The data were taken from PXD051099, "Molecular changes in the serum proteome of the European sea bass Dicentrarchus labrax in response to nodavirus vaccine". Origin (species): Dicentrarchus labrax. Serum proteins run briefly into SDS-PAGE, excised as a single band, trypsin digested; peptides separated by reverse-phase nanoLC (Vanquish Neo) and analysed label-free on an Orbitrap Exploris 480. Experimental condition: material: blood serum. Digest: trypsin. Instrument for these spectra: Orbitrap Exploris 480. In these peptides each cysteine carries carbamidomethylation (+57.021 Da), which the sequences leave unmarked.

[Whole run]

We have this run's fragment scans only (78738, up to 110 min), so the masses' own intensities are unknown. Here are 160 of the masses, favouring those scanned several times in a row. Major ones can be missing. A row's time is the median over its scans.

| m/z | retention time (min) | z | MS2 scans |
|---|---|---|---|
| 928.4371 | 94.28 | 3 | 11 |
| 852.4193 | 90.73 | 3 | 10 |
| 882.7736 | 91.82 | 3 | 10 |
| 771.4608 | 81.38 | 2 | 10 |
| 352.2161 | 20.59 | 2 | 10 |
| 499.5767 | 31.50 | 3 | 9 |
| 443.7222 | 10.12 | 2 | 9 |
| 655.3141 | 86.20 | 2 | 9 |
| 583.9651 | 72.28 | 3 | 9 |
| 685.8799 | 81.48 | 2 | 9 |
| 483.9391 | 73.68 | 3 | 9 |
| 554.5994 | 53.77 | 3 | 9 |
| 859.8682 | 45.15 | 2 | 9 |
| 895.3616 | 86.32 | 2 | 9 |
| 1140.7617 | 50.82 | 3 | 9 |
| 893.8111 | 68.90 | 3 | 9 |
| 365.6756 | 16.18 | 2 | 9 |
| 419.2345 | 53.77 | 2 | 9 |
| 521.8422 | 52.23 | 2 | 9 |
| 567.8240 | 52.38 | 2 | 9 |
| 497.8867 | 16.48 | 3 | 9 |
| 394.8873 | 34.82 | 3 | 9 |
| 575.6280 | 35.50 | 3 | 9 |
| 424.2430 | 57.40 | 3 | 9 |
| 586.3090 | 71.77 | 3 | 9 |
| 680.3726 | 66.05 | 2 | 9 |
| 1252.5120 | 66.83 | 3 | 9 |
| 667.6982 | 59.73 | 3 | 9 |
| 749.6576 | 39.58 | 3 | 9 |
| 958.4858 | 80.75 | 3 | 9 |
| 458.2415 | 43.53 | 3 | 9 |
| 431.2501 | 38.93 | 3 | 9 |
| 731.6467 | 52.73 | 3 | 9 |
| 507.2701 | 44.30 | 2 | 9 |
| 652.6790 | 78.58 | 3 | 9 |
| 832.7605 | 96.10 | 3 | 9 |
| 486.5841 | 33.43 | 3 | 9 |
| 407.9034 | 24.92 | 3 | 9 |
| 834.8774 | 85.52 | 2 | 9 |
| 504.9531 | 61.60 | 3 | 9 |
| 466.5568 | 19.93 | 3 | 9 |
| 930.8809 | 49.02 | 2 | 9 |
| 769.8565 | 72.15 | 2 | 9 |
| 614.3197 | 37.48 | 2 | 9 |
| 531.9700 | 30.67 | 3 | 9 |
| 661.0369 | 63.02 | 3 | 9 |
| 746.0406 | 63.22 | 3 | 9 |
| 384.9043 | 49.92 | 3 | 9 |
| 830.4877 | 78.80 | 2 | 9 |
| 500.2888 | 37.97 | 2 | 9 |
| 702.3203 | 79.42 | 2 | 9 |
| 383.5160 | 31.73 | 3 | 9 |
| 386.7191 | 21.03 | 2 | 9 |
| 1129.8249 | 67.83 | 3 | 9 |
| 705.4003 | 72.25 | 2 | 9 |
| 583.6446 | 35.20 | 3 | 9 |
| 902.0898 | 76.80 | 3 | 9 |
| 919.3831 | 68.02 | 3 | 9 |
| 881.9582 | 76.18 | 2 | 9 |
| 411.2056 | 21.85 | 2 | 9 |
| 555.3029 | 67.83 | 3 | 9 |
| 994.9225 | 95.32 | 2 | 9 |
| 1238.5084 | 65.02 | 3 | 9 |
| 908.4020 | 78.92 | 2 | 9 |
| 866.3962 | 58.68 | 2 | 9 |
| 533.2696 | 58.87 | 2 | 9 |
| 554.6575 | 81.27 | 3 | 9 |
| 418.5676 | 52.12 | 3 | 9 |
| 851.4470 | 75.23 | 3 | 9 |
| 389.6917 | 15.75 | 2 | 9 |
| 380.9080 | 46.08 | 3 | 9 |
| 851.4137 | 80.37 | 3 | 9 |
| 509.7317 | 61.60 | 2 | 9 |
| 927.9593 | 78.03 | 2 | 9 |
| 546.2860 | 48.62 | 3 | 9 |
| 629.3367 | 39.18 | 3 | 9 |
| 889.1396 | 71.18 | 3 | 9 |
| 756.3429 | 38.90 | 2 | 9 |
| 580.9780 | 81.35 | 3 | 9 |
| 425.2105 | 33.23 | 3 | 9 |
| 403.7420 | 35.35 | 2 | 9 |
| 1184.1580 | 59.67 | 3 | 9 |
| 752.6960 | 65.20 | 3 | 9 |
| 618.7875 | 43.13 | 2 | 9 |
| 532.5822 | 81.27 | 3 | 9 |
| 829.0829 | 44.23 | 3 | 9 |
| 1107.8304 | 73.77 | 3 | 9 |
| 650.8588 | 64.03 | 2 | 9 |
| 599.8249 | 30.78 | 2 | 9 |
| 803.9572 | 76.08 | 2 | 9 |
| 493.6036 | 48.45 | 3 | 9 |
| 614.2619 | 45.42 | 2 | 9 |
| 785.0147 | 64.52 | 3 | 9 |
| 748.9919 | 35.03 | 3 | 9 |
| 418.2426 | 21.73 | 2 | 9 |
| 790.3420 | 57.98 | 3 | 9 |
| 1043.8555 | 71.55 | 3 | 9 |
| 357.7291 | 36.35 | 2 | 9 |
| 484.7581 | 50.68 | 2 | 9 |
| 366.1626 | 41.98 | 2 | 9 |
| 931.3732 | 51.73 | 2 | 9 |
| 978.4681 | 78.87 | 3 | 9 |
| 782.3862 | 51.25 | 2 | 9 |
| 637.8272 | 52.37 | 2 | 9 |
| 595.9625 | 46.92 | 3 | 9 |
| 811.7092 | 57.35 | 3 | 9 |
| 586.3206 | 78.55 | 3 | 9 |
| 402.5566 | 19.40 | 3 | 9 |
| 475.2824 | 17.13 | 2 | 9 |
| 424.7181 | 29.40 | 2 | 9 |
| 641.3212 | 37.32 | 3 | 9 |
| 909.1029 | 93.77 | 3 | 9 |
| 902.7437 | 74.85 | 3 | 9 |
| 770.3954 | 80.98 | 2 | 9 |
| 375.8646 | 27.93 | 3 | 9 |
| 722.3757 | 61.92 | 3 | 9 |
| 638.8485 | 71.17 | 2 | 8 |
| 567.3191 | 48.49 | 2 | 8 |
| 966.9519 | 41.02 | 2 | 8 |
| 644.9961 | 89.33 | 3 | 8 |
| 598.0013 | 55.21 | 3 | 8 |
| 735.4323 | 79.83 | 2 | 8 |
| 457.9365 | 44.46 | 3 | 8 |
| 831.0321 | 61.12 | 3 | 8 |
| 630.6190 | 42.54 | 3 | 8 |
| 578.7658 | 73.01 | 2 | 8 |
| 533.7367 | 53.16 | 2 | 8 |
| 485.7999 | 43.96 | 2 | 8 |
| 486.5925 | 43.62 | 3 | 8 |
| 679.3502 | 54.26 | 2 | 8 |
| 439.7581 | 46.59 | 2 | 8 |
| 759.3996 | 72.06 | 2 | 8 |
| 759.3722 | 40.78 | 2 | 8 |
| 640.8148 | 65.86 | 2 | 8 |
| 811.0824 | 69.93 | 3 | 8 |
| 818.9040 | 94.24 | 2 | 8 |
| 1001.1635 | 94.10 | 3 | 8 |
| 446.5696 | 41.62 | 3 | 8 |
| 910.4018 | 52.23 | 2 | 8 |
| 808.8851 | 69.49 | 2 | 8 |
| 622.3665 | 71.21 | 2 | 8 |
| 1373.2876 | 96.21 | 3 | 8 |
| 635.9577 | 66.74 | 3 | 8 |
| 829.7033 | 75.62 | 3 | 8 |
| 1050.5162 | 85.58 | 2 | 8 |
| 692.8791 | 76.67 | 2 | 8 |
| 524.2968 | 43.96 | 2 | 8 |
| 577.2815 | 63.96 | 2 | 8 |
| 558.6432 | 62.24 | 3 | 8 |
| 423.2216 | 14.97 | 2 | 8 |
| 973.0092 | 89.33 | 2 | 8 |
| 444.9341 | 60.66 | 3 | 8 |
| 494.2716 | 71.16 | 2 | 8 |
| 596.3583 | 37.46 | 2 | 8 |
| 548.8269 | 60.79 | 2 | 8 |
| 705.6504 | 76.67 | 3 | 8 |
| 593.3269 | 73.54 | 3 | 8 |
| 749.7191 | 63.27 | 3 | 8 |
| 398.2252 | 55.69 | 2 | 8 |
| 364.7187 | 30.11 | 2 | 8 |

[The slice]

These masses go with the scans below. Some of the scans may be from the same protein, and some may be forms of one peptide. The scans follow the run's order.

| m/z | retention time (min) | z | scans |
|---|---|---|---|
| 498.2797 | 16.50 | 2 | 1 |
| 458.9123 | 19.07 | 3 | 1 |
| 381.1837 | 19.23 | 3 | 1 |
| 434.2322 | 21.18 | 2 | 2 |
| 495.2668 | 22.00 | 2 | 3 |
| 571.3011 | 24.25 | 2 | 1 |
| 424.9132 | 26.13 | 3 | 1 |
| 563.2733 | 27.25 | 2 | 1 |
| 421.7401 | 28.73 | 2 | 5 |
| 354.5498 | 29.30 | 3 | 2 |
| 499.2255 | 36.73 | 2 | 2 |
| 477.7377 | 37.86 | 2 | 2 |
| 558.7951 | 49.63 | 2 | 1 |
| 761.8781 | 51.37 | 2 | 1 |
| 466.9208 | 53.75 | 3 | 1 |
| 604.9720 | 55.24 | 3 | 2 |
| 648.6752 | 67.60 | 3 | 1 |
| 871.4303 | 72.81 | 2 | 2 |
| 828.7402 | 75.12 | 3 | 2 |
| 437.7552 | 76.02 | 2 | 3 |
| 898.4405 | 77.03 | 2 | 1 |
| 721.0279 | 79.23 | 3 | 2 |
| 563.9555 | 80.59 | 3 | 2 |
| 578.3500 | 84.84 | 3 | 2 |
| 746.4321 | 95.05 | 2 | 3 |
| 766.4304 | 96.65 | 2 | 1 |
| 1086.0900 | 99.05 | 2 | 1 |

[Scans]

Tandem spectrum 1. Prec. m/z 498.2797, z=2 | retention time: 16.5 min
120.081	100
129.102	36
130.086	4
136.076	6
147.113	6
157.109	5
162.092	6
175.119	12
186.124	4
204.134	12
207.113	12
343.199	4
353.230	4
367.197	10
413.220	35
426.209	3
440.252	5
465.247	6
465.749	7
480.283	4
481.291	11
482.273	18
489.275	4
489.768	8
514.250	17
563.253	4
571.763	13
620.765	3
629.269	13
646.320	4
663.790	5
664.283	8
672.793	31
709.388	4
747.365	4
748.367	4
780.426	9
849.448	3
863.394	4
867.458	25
Best candidate: KSATQLYGK
Posterior probability: 0.99
From: Apolipoprotein Ba (apoba, A0A8C4DSJ0)
Fragment assignments: 129.102: y(1)-H2O, 130.086: y(1)-NH3, 136.076: immonium Y, 147.113: y(1), 186.124: y(2)-H2O, 204.134: y(2), 343.199: TQL internal, 367.197: y(3), 480.283: y(4), 489.275: prec-H2O^2, 489.768: prec-NH3^2, 709.388: y(6), 780.426: y(7), 849.448: b(8), 867.458: y(8)

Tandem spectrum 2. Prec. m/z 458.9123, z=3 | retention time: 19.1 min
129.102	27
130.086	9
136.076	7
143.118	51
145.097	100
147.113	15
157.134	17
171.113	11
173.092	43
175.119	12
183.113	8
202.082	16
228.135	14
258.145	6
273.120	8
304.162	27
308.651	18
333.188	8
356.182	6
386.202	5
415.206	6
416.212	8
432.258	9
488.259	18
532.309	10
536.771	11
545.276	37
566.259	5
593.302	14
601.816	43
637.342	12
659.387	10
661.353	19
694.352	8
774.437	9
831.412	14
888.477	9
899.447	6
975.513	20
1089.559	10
Best candidate: TALNSNIEKQEK
Posterior probability: 0.99
From: Apolipoprotein Ba (apoba, A0A8C4DSJ0)
Fragment assignments: 129.102: y(1)-H2O, 130.086: y(1)-NH3, 145.097: a(2), 147.113: y(1), 173.092: b(2), 202.082: NS internal, 228.135: LN internal, 258.145: y(2)-H2O, 386.202: y(3)-H2O, 488.259: y(8)^2, 532.309: y(4), 536.771: y(9)-NH3^2, 545.276: y(9)^2, 637.342: y(11)^2, 661.353: y(5), 774.437: y(6), 888.477: y(7), 975.513: y(8), 1089.559: y(9)

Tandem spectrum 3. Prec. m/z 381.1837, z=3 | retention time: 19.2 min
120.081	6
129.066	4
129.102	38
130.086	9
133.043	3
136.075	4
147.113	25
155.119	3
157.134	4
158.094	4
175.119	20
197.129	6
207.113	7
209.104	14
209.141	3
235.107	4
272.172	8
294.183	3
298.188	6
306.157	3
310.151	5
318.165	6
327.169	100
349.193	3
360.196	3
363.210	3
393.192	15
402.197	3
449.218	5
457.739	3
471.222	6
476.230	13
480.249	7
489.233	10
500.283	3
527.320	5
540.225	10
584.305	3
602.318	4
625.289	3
Best candidate: KASDSLM[Oxidation]SMR
Posterior probability: 0.99
From: Apolipoprotein Ba (apoba, A0A8C4DSJ0)
Fragment assignments: 158.094: y(1)-NH3, 175.119: y(1), 306.157: y(2), 393.192: y(3), 402.197: b(4), 471.222: b(5)-H2O, 476.230: y(4)-CH4SO, 489.233: b(5), 540.225: y(4), 584.305: b(6)-H2O, 602.318: b(6)

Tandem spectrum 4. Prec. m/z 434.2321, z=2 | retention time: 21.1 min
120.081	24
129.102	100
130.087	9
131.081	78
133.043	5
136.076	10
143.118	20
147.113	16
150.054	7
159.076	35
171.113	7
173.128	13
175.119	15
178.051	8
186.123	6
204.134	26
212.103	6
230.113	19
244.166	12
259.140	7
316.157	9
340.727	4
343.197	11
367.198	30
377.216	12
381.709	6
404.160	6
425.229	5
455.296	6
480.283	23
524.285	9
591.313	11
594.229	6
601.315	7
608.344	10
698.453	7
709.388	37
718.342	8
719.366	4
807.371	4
Relative to scan 1, this peptide measures about 128.10 Da lighter. Recurring here: that scan's y(1), y(2), y(3), y(4) and y(6).
Best candidate: SATQLYGK
Posterior probability: 0.99
From: Apolipoprotein Ba (apoba, A0A8C4DSJ0)
Fragment assignments: 129.102: y(1)-H2O, 130.087: y(1)-NH3, 131.081: a(2), 136.076: immonium Y, 147.113: y(1), 159.076: b(2), 186.123: y(2)-H2O, 204.134: y(2), 212.103: TQ-H2O internal, 230.113: TQ internal, 343.197: TQL internal, 367.198: y(3), 381.709: y(7)-H2O^2, 425.229: prec-H2O^2, 480.283: y(4), 591.313: y(5)-NH3, 608.344: y(5), 709.388: y(6)

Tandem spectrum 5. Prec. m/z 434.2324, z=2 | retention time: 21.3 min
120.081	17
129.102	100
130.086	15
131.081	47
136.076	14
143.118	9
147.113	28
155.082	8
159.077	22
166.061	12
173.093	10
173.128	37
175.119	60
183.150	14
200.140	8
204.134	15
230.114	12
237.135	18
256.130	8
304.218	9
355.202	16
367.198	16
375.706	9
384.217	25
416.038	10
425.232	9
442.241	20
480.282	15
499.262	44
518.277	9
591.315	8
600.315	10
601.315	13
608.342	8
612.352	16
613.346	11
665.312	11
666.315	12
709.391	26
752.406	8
Same precursor as scan 4 and at about the same time. Shared peaks include that scan's b(2), y(1), y(2), y(3), y(4), y(5) and y(6).
Best candidate: SATQLYGK
Posterior probability: 0.99
From: Apolipoprotein Ba (apoba, A0A8C4DSJ0)
Fragment assignments: 129.102: y(1)-H2O, 130.086: y(1)-NH3, 131.081: a(2), 136.076: immonium Y, 147.113: y(1), 159.077: b(2), 204.134: y(2), 355.202: y(6)^2, 367.198: y(3), 425.232: prec-H2O^2, 480.282: y(4), 591.315: y(5)-NH3, 608.342: y(5), 709.391: y(6)

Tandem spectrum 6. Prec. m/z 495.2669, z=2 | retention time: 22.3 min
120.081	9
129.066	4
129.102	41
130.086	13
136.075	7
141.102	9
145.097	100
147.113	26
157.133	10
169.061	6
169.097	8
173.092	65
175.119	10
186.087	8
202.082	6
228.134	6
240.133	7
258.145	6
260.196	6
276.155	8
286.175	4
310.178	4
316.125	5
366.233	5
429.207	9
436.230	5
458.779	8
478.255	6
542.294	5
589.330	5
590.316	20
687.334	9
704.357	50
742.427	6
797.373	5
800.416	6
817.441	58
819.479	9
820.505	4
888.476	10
Relative to scan 2, this peptide measures about 385.20 Da lighter. Recurring here: that scan's b(2) and y(1). Shifted by that mass: scan 2's y(5) to 276.155 (y(2) here), y(8) to 590.316 (y(5) here), y(9) to 704.357 (y(6) here).
Best candidate: TALNSNIEK
Posterior probability: 0.99
From: Apolipoprotein Ba (apoba, A0A8C4DSJ0)
Fragment assignments: 129.102: y(1)-H2O, 130.086: y(1)-NH3, 145.097: a(2), 147.113: y(1), 173.092: b(2), 202.082: NS internal, 228.134: LN internal, 258.145: y(2)-H2O, 276.155: y(2), 286.175: b(3), 316.125: NSN internal, 429.207: LNSN internal, 436.230: y(8)-NH3^2, 590.316: y(5), 687.334: y(6)-NH3, 704.357: y(6), 800.416: y(7)-NH3, 817.441: y(7), 888.476: y(8)

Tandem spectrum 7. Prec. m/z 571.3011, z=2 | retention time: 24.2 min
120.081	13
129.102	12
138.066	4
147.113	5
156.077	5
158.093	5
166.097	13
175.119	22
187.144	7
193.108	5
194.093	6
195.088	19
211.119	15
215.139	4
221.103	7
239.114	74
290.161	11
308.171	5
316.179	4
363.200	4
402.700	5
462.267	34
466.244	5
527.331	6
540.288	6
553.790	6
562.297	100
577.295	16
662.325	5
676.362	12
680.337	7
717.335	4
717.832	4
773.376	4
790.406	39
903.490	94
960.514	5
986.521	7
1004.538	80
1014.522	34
Best candidate: HTLNVDVTSR
Posterior probability: 0.99
From: Apolipoprotein Ba (apoba, A0A8C4DSJ0)
Fragment assignments: 158.093: y(1)-NH3, 175.119: y(1), 187.144: TL-CO internal, 211.119: a(2), 215.139: TL internal, 221.103: b(2)-H2O, 239.114: b(2), 363.200: y(3), 462.267: y(4), 466.244: b(4), 562.297: prec-H2O^2, 577.295: y(5), 662.325: b(6)-H2O, 676.362: y(6), 680.337: b(6), 773.376: y(7)-NH3, 790.406: y(7), 903.490: y(8), 986.521: y(9)-H2O, 1004.538: y(9)

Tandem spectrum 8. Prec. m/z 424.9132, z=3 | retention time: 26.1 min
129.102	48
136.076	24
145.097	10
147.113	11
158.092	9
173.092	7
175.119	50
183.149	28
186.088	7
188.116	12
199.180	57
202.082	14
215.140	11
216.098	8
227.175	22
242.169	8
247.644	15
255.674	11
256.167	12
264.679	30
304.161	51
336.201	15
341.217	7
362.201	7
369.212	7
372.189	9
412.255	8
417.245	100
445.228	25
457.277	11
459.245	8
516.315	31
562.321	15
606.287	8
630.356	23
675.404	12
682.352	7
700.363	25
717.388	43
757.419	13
Best candidate: LKNTVSNVIER
Posterior probability: 0.98
From: Apolipoprotein Ba (apoba, A0A8C4DSJ0)
Fragment assignments: 158.092: y(1)-NH3, 175.119: y(1), 202.082: SN internal, 216.098: NT internal, 304.161: y(2), 417.245: y(3), 457.277: b(4), 516.315: y(4), 630.356: y(5), 700.363: y(6)-NH3, 717.388: y(6), 757.419: b(7)

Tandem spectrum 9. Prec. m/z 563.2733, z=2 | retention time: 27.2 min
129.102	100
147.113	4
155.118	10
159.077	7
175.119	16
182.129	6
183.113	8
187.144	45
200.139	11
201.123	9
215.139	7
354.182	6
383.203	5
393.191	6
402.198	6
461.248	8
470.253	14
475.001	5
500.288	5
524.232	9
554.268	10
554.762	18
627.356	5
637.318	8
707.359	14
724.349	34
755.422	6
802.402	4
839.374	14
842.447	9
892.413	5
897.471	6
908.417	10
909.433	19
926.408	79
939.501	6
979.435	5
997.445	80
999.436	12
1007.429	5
Relative to scan 3, the neutral mass is about 16.00 Da lighter. The peaks in common include scan 3's b(4), y(1) and y(3). Shifted by that mass: that scan's y(4) to 524.232.
Best candidate: KASDSLMSMR
Posterior probability: 0.99
From: Apolipoprotein Ba (apoba, A0A8C4DSJ0)
Fragment assignments: 159.077: AS internal, 175.119: y(1), 182.129: b(2)-H2O, 183.113: b(2)-NH3, 200.139: b(2), 201.123: SL internal, 393.191: y(3), 402.198: b(4), 524.232: y(4), 554.268: prec-H2O^2, 554.762: prec-NH3^2, 637.318: y(5), 724.349: y(6), 839.374: y(7), 926.408: y(8), 979.435: y(9)-H2O, 997.445: y(9)

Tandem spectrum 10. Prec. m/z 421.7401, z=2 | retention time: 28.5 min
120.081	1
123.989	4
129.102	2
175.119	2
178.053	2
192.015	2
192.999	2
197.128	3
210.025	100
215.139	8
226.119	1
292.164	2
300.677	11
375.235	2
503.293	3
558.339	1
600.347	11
Best candidate: EIPQSLR
Posterior probability: 0.98
From: Apolipoprotein Ba (apoba, A0A8C4DSJ0)
Fragment assignments: 175.119: y(1), 215.139: a(2), 292.164: y(5)-NH3^2, 300.677: y(5)^2, 375.235: y(3), 503.293: y(4), 600.347: y(5)

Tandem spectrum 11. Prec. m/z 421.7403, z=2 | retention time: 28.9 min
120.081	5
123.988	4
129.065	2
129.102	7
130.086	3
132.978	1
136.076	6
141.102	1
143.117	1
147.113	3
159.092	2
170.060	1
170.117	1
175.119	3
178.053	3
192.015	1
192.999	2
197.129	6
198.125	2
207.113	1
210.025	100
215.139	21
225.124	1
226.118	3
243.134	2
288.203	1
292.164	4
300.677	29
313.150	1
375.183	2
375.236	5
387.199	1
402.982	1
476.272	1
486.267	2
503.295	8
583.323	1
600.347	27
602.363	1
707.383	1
Same precursor as scan 10 and at about the same time. Recurring here: that scan's y(1), y(3), y(4), y(5) and y(5)^2.
Best candidate: EIPQSLR
Posterior probability: 0.98
From: Apolipoprotein Ba (apoba, A0A8C4DSJ0)
Fragment assignments: 175.119: y(1), 215.139: a(2), 225.124: b(2)-H2O, 243.134: b(2), 288.203: y(2), 292.164: y(5)-NH3^2, 300.677: y(5)^2, 313.150: PQS internal, 375.236: y(3), 486.267: y(4)-NH3, 503.295: y(4), 583.323: y(5)-NH3, 600.347: y(5)

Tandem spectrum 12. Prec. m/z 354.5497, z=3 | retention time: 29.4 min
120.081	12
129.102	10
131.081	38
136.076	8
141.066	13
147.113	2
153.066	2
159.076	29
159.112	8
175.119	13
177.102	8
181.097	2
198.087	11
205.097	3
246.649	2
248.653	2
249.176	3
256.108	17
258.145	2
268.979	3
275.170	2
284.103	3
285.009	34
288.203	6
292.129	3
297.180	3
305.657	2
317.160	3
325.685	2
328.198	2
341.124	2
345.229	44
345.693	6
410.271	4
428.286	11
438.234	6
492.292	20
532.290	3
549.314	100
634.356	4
Best candidate: SVKLPVYQK
Posterior probability: 0.90
From: Apolipoprotein Ba (apoba, A0A8C4DSJ0)
Fragment assignments: 129.102: y(1)-H2O, 136.076: immonium Y, 147.113: y(1), 159.112: a(2), 258.145: y(2)-NH3, 275.170: y(2), 410.271: b(4)-H2O, 428.286: b(4), 438.234: y(3), 634.356: y(5)

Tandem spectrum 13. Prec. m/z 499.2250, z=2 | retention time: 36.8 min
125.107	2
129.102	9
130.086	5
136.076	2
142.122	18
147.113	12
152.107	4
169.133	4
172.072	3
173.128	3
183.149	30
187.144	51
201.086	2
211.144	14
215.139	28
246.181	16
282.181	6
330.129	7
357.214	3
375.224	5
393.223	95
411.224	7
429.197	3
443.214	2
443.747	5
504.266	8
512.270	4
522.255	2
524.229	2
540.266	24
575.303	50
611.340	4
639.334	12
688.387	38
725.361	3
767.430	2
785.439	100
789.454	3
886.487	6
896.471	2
Best candidate: ASDSLMSMR
Posterior probability: 0.60
From: Apolipoprotein Ba (apoba, A0A8C4DSJ0), if the peptide is right
Fragment assignments: 524.229: y(4)

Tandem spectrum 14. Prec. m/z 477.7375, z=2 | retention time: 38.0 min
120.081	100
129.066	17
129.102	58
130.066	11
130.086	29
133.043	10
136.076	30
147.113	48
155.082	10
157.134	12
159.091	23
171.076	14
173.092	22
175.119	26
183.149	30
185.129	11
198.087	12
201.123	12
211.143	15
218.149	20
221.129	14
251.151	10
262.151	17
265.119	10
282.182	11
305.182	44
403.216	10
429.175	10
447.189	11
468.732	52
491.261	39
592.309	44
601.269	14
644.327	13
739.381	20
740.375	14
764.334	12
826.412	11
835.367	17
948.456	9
Best candidate: QSFTWSAK
Posterior probability: 0.99
From: Apolipoprotein Ba (apoba, A0A8C4DSJ0)
Fragment assignments: 120.081: immonium F, 129.102: y(1)-H2O, 130.086: y(1)-NH3, 147.113: y(1), 159.091: immonium W, 198.087: b(2)-H2O, 201.123: y(2)-NH3, 218.149: y(2), 305.182: y(3), 447.189: b(4)-NH3, 468.732: prec-H2O^2, 491.261: y(4), 592.309: y(5), 739.381: y(6), 826.412: y(7)
Probably mixed in: AEPLALAYSHDSR, 3+, precursor 477.24. Ions: 175.119: y(1), 262.151: y(2), 601.269: y(5), 764.334: y(6), 835.367: y(7), 948.456: y(8)

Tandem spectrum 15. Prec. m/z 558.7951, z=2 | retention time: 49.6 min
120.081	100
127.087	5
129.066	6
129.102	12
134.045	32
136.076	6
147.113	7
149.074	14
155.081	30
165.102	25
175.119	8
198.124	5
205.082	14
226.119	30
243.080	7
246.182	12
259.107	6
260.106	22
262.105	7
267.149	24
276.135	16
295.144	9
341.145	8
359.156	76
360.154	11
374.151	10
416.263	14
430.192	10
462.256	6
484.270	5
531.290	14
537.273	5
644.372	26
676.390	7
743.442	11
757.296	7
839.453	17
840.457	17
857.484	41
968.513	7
Best candidate: MQNVIDGLAR
Posterior probability: 0.99
From: Apolipoprotein Ba (apoba, A0A8C4DSJ0)
Fragment assignments: 175.119: y(1), 243.080: b(2)-NH3, 260.106: b(2), 374.151: b(3), 416.263: y(4), 484.270: y(9)-H2O^2, 531.290: y(5), 644.372: y(6), 743.442: y(7), 840.457: y(8)-NH3, 857.484: y(8), 968.513: y(9)-NH3

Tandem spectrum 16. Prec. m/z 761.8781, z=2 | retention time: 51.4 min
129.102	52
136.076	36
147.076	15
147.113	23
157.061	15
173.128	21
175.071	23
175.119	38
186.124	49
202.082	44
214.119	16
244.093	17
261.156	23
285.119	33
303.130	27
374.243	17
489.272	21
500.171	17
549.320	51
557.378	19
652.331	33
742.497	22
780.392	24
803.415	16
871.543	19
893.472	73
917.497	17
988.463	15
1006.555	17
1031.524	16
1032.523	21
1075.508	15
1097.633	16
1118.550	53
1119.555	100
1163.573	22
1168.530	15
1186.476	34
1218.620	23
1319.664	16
Best candidate: SSNNNILQYDLNK
Posterior probability: 0.99
From: Apolipoprotein Ba (apoba, A0A8C4DSJ0)
Fragment assignments: 129.102: y(1)-H2O, 136.076: immonium Y, 147.076: a(2), 147.113: y(1), 157.061: b(2)-H2O, 175.071: b(2), 261.156: y(2), 374.243: y(3), 489.272: y(4), 500.171: b(5)-NH3, 652.331: y(5), 780.392: y(6), 893.472: y(7), 1006.555: y(8)

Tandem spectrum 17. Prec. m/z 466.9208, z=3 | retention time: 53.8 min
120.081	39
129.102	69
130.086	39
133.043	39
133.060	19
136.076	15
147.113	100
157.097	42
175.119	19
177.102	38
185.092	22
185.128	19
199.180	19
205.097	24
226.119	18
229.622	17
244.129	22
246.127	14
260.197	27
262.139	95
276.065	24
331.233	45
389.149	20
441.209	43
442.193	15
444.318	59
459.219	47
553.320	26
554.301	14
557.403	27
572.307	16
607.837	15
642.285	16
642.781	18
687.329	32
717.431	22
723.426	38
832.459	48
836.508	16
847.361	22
Best candidate: SPSSGFLGLHLQR
Posterior probability: 0.90
From: Apolipoprotein Ba (apoba, A0A8C4DSJ0)
Fragment assignments: 120.081: immonium F, 157.097: a(2), 175.119: y(1), 185.092: b(2), 244.129: a(3), 553.320: y(4), 607.837: y(11)^2, 723.426: y(6), 836.508: y(7)

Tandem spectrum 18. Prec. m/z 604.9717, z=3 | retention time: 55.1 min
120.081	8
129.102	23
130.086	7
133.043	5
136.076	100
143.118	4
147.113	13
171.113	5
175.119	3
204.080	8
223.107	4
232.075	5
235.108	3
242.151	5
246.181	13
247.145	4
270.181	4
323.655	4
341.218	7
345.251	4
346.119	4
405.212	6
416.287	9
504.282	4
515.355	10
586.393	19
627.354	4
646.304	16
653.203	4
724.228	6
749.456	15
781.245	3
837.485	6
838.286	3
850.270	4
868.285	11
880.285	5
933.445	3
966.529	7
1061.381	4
Best candidate: QFLSDTKFTVPGSEEK
Posterior probability: 0.60
From: Apolipoprotein Ba (apoba, A0A8C4DSJ0), if the peptide is right
Fragment assignments: 120.081: immonium F, 129.102: y(1)-H2O, 130.086: y(1)-NH3, 147.113: y(1), 323.655: y(6)^2, 646.304: y(6)

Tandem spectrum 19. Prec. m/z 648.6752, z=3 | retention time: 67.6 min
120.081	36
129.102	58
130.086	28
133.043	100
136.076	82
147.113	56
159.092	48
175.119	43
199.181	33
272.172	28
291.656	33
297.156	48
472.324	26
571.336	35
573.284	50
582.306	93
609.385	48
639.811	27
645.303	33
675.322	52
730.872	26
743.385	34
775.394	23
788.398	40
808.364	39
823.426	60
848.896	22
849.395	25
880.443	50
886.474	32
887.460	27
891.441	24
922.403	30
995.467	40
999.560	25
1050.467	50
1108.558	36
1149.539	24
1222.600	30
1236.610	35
Best candidate: LIHNDVDVDWQHILAR
Posterior probability: 0.90
From: Apolipoprotein Ba (apoba, A0A8C4DSJ0)
Fragment assignments: 159.092: immonium W, 175.119: y(1), 199.181: a(2), 297.156: b(5)^2, 472.324: y(4), 573.284: y(14)^3, 609.385: y(5)

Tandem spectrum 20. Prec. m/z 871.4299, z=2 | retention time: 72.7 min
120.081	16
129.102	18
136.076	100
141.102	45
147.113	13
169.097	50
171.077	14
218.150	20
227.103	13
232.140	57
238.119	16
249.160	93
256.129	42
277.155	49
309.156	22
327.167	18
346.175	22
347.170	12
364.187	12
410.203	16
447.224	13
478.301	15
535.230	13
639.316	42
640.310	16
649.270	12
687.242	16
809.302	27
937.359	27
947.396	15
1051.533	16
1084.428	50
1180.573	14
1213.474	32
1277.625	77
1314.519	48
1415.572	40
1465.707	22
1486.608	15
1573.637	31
Best candidate: YLSTPEEDTDIFIAK
Posterior probability: 0.99
From: Apolipoprotein Ba (apoba, A0A8C4DSJ0)
Fragment assignments: 120.081: immonium F, 129.102: y(1)-H2O, 136.076: immonium Y, 147.113: y(1), 218.150: y(2), 227.103: PE internal, 249.160: a(2), 277.155: b(2), 346.175: b(3)-H2O, 364.187: b(3), 447.224: b(4)-H2O, 478.301: y(4), 639.316: y(11)^2, 687.242: PEEDTD internal, 1051.533: y(9), 1180.573: y(10), 1277.625: y(11), 1465.707: y(13)

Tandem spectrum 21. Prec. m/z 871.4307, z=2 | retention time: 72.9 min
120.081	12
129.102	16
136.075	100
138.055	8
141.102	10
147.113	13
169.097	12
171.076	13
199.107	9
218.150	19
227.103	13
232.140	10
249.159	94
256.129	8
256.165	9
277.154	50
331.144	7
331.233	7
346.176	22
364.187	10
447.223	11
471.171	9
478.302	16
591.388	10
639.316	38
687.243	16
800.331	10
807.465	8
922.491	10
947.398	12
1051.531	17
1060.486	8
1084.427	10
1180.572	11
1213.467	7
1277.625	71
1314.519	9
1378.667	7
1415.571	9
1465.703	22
Same precursor as scan 20 and at about the same time. The peaks in common include that scan's y(1), y(2), y(4), y(9), y(10), y(11), y(11)^2 and y(13).
Best candidate: YLSTPEEDTDIFIAK
Posterior probability: 0.99
From: Apolipoprotein Ba (apoba, A0A8C4DSJ0)
Fragment assignments: 120.081: immonium F, 129.102: y(1)-H2O, 136.075: immonium Y, 147.113: y(1), 199.107: TP internal, 218.150: y(2), 227.103: PE internal, 249.159: a(2), 277.154: b(2), 331.233: y(3), 346.176: b(3)-H2O, 364.187: b(3), 447.223: b(4)-H2O, 471.171: PEED internal, 478.302: y(4), 591.388: y(5), 639.316: y(11)^2, 687.243: PEEDTD internal, 807.465: y(7), 922.491: y(8), 1051.531: y(9), 1180.572: y(10), 1277.625: y(11), 1378.667: y(12), 1465.703: y(13)

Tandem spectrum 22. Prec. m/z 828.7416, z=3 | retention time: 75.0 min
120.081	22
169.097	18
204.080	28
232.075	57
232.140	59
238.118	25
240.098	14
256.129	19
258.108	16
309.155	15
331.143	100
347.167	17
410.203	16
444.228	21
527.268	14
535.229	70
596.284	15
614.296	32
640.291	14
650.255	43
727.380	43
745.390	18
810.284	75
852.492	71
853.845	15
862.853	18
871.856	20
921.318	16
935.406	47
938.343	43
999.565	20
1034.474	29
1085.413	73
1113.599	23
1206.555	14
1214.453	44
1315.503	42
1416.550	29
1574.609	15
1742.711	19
Best candidate: EQLASLIHGCDLLVSNDESEVR
Posterior probability: 0.60
From: Apolipoprotein Ba (apoba, A0A8C4DSJ0), if the peptide is right
Fragment assignments: 240.098: b(2)-H2O, 258.108: b(2), 935.406: y(8), 1034.474: y(9), 1206.555: b(11)-H2O
Probably mixed in: CAVITSIPASATTEFQCNGMDGR, 3+, precursor 829.37. Ions: 232.075: b(2), 232.140: y(2), 331.143: b(3), 347.167: y(3), 444.228: b(4), 535.229: y(5), 745.390: b(7)

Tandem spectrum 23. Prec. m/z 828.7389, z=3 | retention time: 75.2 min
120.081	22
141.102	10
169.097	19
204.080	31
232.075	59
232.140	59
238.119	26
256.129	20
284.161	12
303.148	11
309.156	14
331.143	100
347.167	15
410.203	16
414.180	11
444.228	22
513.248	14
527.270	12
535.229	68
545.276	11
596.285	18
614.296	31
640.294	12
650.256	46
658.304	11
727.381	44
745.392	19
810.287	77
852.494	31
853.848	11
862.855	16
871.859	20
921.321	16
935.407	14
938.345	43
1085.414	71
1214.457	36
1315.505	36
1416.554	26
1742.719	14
Best candidate: EQLASLIHGCDLLVSNDESEVR
Posterior probability: 0.60
From: Apolipoprotein Ba (apoba, A0A8C4DSJ0), if the peptide is right
Fragment assignments: 935.407: y(8)

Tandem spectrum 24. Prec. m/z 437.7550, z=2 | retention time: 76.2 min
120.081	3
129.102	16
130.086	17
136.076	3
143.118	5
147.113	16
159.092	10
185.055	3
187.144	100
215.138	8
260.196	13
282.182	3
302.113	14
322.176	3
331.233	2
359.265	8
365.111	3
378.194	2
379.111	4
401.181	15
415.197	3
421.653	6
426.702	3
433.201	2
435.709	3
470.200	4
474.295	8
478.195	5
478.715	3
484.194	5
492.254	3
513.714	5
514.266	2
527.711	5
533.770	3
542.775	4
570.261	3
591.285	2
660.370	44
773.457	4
Best candidate: TLWDVLK
Posterior probability: 0.99
From: Apolipoprotein Ba (apoba, A0A8C4DSJ0)
Fragment assignments: 129.102: y(1)-H2O, 130.086: y(1)-NH3, 147.113: y(1), 159.092: immonium W, 187.144: a(2), 215.138: b(2), 260.196: y(2), 302.113: WD internal, 322.176: y(5)-NH3^2, 359.265: y(3), 401.181: WDV internal, 415.197: LWD internal, 474.295: y(4), 514.266: LWDV internal, 660.370: y(5), 773.457: y(6)

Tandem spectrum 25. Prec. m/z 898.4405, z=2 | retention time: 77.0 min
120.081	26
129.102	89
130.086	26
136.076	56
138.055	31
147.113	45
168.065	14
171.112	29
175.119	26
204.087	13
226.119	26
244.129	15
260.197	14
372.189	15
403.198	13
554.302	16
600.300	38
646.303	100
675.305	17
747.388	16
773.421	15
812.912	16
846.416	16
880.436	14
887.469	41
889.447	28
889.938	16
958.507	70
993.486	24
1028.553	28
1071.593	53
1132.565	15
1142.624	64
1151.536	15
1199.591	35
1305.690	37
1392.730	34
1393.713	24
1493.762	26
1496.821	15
Best candidate: [Gln->pyro-Glu]-QFLSDTKFTVPGSEEK
Posterior probability: 0.90
From: Apolipoprotein Ba (apoba, A0A8C4DSJ0)
Fragment assignments: 120.081: immonium F, 129.102: y(1)-H2O, 130.086: y(1)-NH3, 147.113: y(1), 372.189: b(3), 646.303: y(6), 846.416: y(8), 993.486: y(9), 1132.565: b(10)-H2O

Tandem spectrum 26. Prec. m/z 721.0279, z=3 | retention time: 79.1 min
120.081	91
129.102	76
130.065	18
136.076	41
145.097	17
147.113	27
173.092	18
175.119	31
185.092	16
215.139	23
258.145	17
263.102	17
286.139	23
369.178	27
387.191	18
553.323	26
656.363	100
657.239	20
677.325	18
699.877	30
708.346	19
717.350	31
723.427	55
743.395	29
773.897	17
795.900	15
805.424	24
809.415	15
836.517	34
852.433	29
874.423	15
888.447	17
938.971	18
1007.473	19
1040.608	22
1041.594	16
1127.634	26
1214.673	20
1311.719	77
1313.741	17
Relative to scan 17, the neutral mass is about 762.32 Da heavier. Shared peaks include that scan's y(1), y(4), y(6) and y(7).
Best candidate: DGITASMSSPSSGFLGLHLQR
Posterior probability: 0.99
From: Apolipoprotein Ba (apoba, A0A8C4DSJ0)
Fragment assignments: 120.081: immonium F, 145.097: TA-CO internal, 173.092: TA internal, 175.119: y(1), 185.092: SP internal, 215.139: IT internal, 258.145: a(3), 286.139: b(3), 369.178: b(4)-H2O, 387.191: b(4), 553.323: y(4), 656.363: y(12)^2, 699.877: y(13)^2, 723.427: y(6), 743.395: y(14)^2, 836.517: y(7), 852.433: y(16)^2, 1040.608: y(9), 1127.634: y(10), 1214.673: y(11), 1311.719: y(12)

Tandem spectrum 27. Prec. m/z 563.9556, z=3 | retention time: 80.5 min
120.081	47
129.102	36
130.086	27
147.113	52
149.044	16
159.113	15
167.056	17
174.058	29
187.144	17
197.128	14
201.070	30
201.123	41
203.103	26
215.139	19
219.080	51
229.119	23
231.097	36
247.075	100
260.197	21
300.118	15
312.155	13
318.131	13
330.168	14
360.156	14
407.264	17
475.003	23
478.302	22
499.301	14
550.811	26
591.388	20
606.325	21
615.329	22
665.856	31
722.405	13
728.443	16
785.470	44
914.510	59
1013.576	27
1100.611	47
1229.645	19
Best candidate: MDLTESVEGHLAFLK
Posterior probability: 0.99
From: Apolipoprotein Ba (apoba, A0A8C4DSJ0)
Fragment assignments: 120.081: immonium F, 129.102: y(1)-H2O, 130.086: y(1)-NH3, 147.113: y(1), 187.144: LT-CO internal, 197.128: LT-H2O internal, 201.123: DL-CO internal, 203.103: TE-CO internal, 215.139: LT internal, 219.080: a(2), 229.119: DL internal, 231.097: TE internal, 247.075: b(2), 260.197: y(2), 300.118: TES-H2O internal, 312.155: DLT-H2O internal, 318.131: TES internal, 330.168: DLT internal, 360.156: b(3), 407.264: y(3), 478.302: y(4), 550.811: y(10)^2, 591.388: y(5), 606.325: y(11)-H2O^2, 615.329: y(11)^2, 665.856: y(12)^2, 722.405: y(13)^2, 728.443: y(6), 785.470: y(7), 914.510: y(8), 1013.576: y(9), 1100.611: y(10), 1229.645: y(11)

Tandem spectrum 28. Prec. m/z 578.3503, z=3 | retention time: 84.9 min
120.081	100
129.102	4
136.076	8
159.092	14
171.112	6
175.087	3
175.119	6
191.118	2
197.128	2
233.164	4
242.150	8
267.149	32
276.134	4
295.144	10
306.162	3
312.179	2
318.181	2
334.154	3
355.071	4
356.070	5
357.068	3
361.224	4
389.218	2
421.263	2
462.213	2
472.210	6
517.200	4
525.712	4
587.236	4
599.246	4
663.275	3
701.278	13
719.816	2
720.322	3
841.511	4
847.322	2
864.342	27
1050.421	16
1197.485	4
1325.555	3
Best candidate: IKYIFNIPLIQSVGK
Posterior probability: 0.60
From: Apolipoprotein Ba (apoba, A0A8C4DSJ0), if the peptide is right
Fragment assignments: 120.081: immonium F, 129.102: y(1)-H2O, 136.076: immonium Y, 421.263: y(8)^2, 841.511: y(8)
Probably mixed in: FFLGAFWYNDCHR, 3+, precursor 578.26. Ions: 175.119: y(1), 295.144: b(2), 312.179: y(2), 472.210: y(3), 587.236: y(4), 701.278: y(5), 864.342: y(6), 1050.421: y(7), 1197.485: y(8), 1325.555: y(10)

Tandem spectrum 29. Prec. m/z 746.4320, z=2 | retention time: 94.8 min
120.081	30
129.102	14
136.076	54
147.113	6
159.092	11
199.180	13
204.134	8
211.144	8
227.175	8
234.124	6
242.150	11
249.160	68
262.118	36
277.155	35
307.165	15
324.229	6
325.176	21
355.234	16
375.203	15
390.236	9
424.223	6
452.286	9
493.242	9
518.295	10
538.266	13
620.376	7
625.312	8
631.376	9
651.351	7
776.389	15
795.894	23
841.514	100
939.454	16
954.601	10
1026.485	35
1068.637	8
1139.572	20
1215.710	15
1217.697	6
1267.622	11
Best candidate: YIFNIPLIQSVGK
Posterior probability: 0.99
From: Apolipoprotein Ba (apoba, A0A8C4DSJ0)
Fragment assignments: 120.081: immonium F, 129.102: y(1)-H2O, 136.076: immonium Y, 147.113: y(1), 204.134: y(2), 211.144: IP internal, 234.124: FN-CO internal, 242.150: IQ internal, 249.160: a(2), 262.118: FN internal, 277.155: b(2), 324.229: IPL internal, 375.203: IFN internal, 390.236: y(4), 424.223: b(3), 452.286: PLIQ internal, 518.295: y(5), 538.266: b(4), 631.376: y(6), 651.351: b(5), 841.514: y(8), 954.601: y(9), 1068.637: y(10), 1215.710: y(11)
Probably mixed in: ILQLSYSLNSEAR, 2+, precursor 747.40. Ions: 227.175: b(2), 355.234: b(3), 776.389: y(7), 939.454: y(8), 1026.485: y(9), 1139.572: y(10), 1267.622: y(11)

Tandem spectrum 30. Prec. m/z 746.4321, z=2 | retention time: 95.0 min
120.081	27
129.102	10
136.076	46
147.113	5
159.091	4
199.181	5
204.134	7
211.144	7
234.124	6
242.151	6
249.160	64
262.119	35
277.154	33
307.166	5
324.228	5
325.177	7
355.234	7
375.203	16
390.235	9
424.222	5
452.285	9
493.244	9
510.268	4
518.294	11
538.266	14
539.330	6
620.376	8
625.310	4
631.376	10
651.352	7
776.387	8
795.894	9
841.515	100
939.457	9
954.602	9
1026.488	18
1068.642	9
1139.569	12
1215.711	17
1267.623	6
Same precursor as scan 29 and at about the same time. Shared peaks include that scan's y(2), y(4), y(5), y(6), y(8), y(9), y(10) and y(11).
Best candidate: YIFNIPLIQSVGK
Posterior probability: 0.99
From: Apolipoprotein Ba (apoba, A0A8C4DSJ0)
Fragment assignments: 120.081: immonium F, 129.102: y(1)-H2O, 136.076: immonium Y, 147.113: y(1), 204.134: y(2), 211.144: IP internal, 234.124: FN-CO internal, 242.151: IQ internal, 249.160: a(2), 262.119: FN internal, 277.154: b(2), 324.228: IPL internal, 375.203: IFN internal, 390.235: y(4), 424.222: b(3), 452.285: PLIQ internal, 510.268: a(4), 518.294: y(5), 538.266: b(4), 631.376: y(6), 651.352: b(5), 841.515: y(8), 954.602: y(9), 1068.642: y(10), 1215.711: y(11)
Probably mixed in: ILQLSYSLNSEAR, 2+, precursor 747.40. Ions: 355.234: b(3), 776.387: y(7), 939.457: y(8), 1026.488: y(9), 1139.569: y(10), 1267.623: y(11)

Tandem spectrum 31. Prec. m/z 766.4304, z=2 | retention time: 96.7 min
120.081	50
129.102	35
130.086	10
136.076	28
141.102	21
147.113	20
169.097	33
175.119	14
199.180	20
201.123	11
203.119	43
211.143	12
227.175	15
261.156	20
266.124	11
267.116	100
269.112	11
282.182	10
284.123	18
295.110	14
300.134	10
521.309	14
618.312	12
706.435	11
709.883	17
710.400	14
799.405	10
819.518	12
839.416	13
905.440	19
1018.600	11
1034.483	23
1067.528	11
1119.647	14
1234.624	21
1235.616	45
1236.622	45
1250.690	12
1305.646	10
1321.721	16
Best candidate: IPAMTDAVLVFINK
Posterior probability: 0.99
From: Apolipoprotein Ba (apoba, A0A8C4DSJ0)
Fragment assignments: 120.081: immonium F, 129.102: y(1)-H2O, 130.086: y(1)-NH3, 147.113: y(1), 211.143: b(2), 261.156: y(2), 282.182: b(3), 521.309: y(4), 709.883: y(13)^2, 799.405: b(8), 1018.600: y(9), 1119.647: y(10), 1250.690: y(11), 1321.721: y(12)

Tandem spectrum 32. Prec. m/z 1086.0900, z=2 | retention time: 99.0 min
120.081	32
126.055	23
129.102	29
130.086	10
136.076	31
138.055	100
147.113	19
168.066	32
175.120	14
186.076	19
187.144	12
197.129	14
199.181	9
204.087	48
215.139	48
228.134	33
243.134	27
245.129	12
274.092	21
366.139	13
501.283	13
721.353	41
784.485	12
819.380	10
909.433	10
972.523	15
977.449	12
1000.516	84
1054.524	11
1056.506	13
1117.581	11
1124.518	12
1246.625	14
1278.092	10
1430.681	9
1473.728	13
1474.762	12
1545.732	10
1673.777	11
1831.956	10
Best candidate: INLPFLNLELNQELTGNTK
Posterior probability: 0.90
From: Apolipoprotein Ba (apoba, A0A8C4DSJ0)
Fragment assignments: 120.081: immonium F, 129.102: y(1)-H2O, 130.086: y(1)-NH3, 147.113: y(1), 228.134: b(2), 972.523: y(17)^2, 1117.581: y(10), 1246.625: y(11)

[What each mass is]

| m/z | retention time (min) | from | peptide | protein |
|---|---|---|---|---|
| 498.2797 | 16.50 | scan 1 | KSATQLYGK | apoba |
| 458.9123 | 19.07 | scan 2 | TALNSNIEKQEK | apoba |
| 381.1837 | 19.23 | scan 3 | KASDSLM[Oxidation]SMR | apoba |
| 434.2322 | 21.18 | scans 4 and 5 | SATQLYGK | apoba |
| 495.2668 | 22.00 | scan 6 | TALNSNIEK | apoba |
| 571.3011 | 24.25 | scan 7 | HTLNVDVTSR | apoba |
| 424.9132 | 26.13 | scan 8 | LKNTVSNVIER | apoba |
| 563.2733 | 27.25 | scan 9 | KASDSLMSMR | apoba |
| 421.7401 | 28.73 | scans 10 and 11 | EIPQSLR | apoba |
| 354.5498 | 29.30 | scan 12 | SVKLPVYQK | apoba |
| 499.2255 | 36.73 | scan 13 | ASDSLMSMR (uncertain) | apoba, if the peptide is right |
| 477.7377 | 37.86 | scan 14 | QSFTWSAK | apoba |
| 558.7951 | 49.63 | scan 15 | MQNVIDGLAR | apoba |
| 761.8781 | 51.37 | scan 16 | SSNNNILQYDLNK | apoba |
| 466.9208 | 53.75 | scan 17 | SPSSGFLGLHLQR | apoba |
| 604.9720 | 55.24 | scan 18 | QFLSDTKFTVPGSEEK (uncertain) | apoba, if the peptide is right |
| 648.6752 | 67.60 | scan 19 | LIHNDVDVDWQHILAR | apoba |
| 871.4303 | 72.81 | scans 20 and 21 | YLSTPEEDTDIFIAK | apoba |
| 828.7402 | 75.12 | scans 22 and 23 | EQLASLIHGCDLLVSNDESEVR (uncertain) | apoba, if the peptide is right |
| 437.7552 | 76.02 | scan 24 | TLWDVLK | apoba |
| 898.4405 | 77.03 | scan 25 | [Gln->pyro-Glu]-QFLSDTKFTVPGSEEK | apoba |
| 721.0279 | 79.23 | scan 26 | DGITASMSSPSSGFLGLHLQR | apoba |
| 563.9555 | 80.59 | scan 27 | MDLTESVEGHLAFLK | apoba |
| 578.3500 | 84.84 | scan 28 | IKYIFNIPLIQSVGK (uncertain) | apoba, if the peptide is right |
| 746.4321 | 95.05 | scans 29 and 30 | YIFNIPLIQSVGK | apoba |
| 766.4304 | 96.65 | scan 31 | IPAMTDAVLVFINK | apoba |
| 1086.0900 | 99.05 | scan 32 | INLPFLNLELNQELTGNTK | apoba |

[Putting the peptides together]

- Scans 1, 2, 3, 4, 5, 6, 7, 8, 9, 10, 11, 12, 14, 15, 16, 17, 19, 20, 21, 24, 25, 26, 27, 29, 30, 31 and 32: 22 peptides of Apolipoprotein Ba (apoba, A0A8C4DSJ0). These scans cover residues 3371-3389, 3402-3414, 3473-3484, 3488-3500, 3580-3587, 3610-3640, 3698-3704, 3927-3942, 3960-3969, 3983-4012, 4017-4031, 4062-4075, 4092-4102, 4131-4150 and 4172-4187 of its 4412 residues. Scans 13, 18, 22, 23 and 28 may belong here too.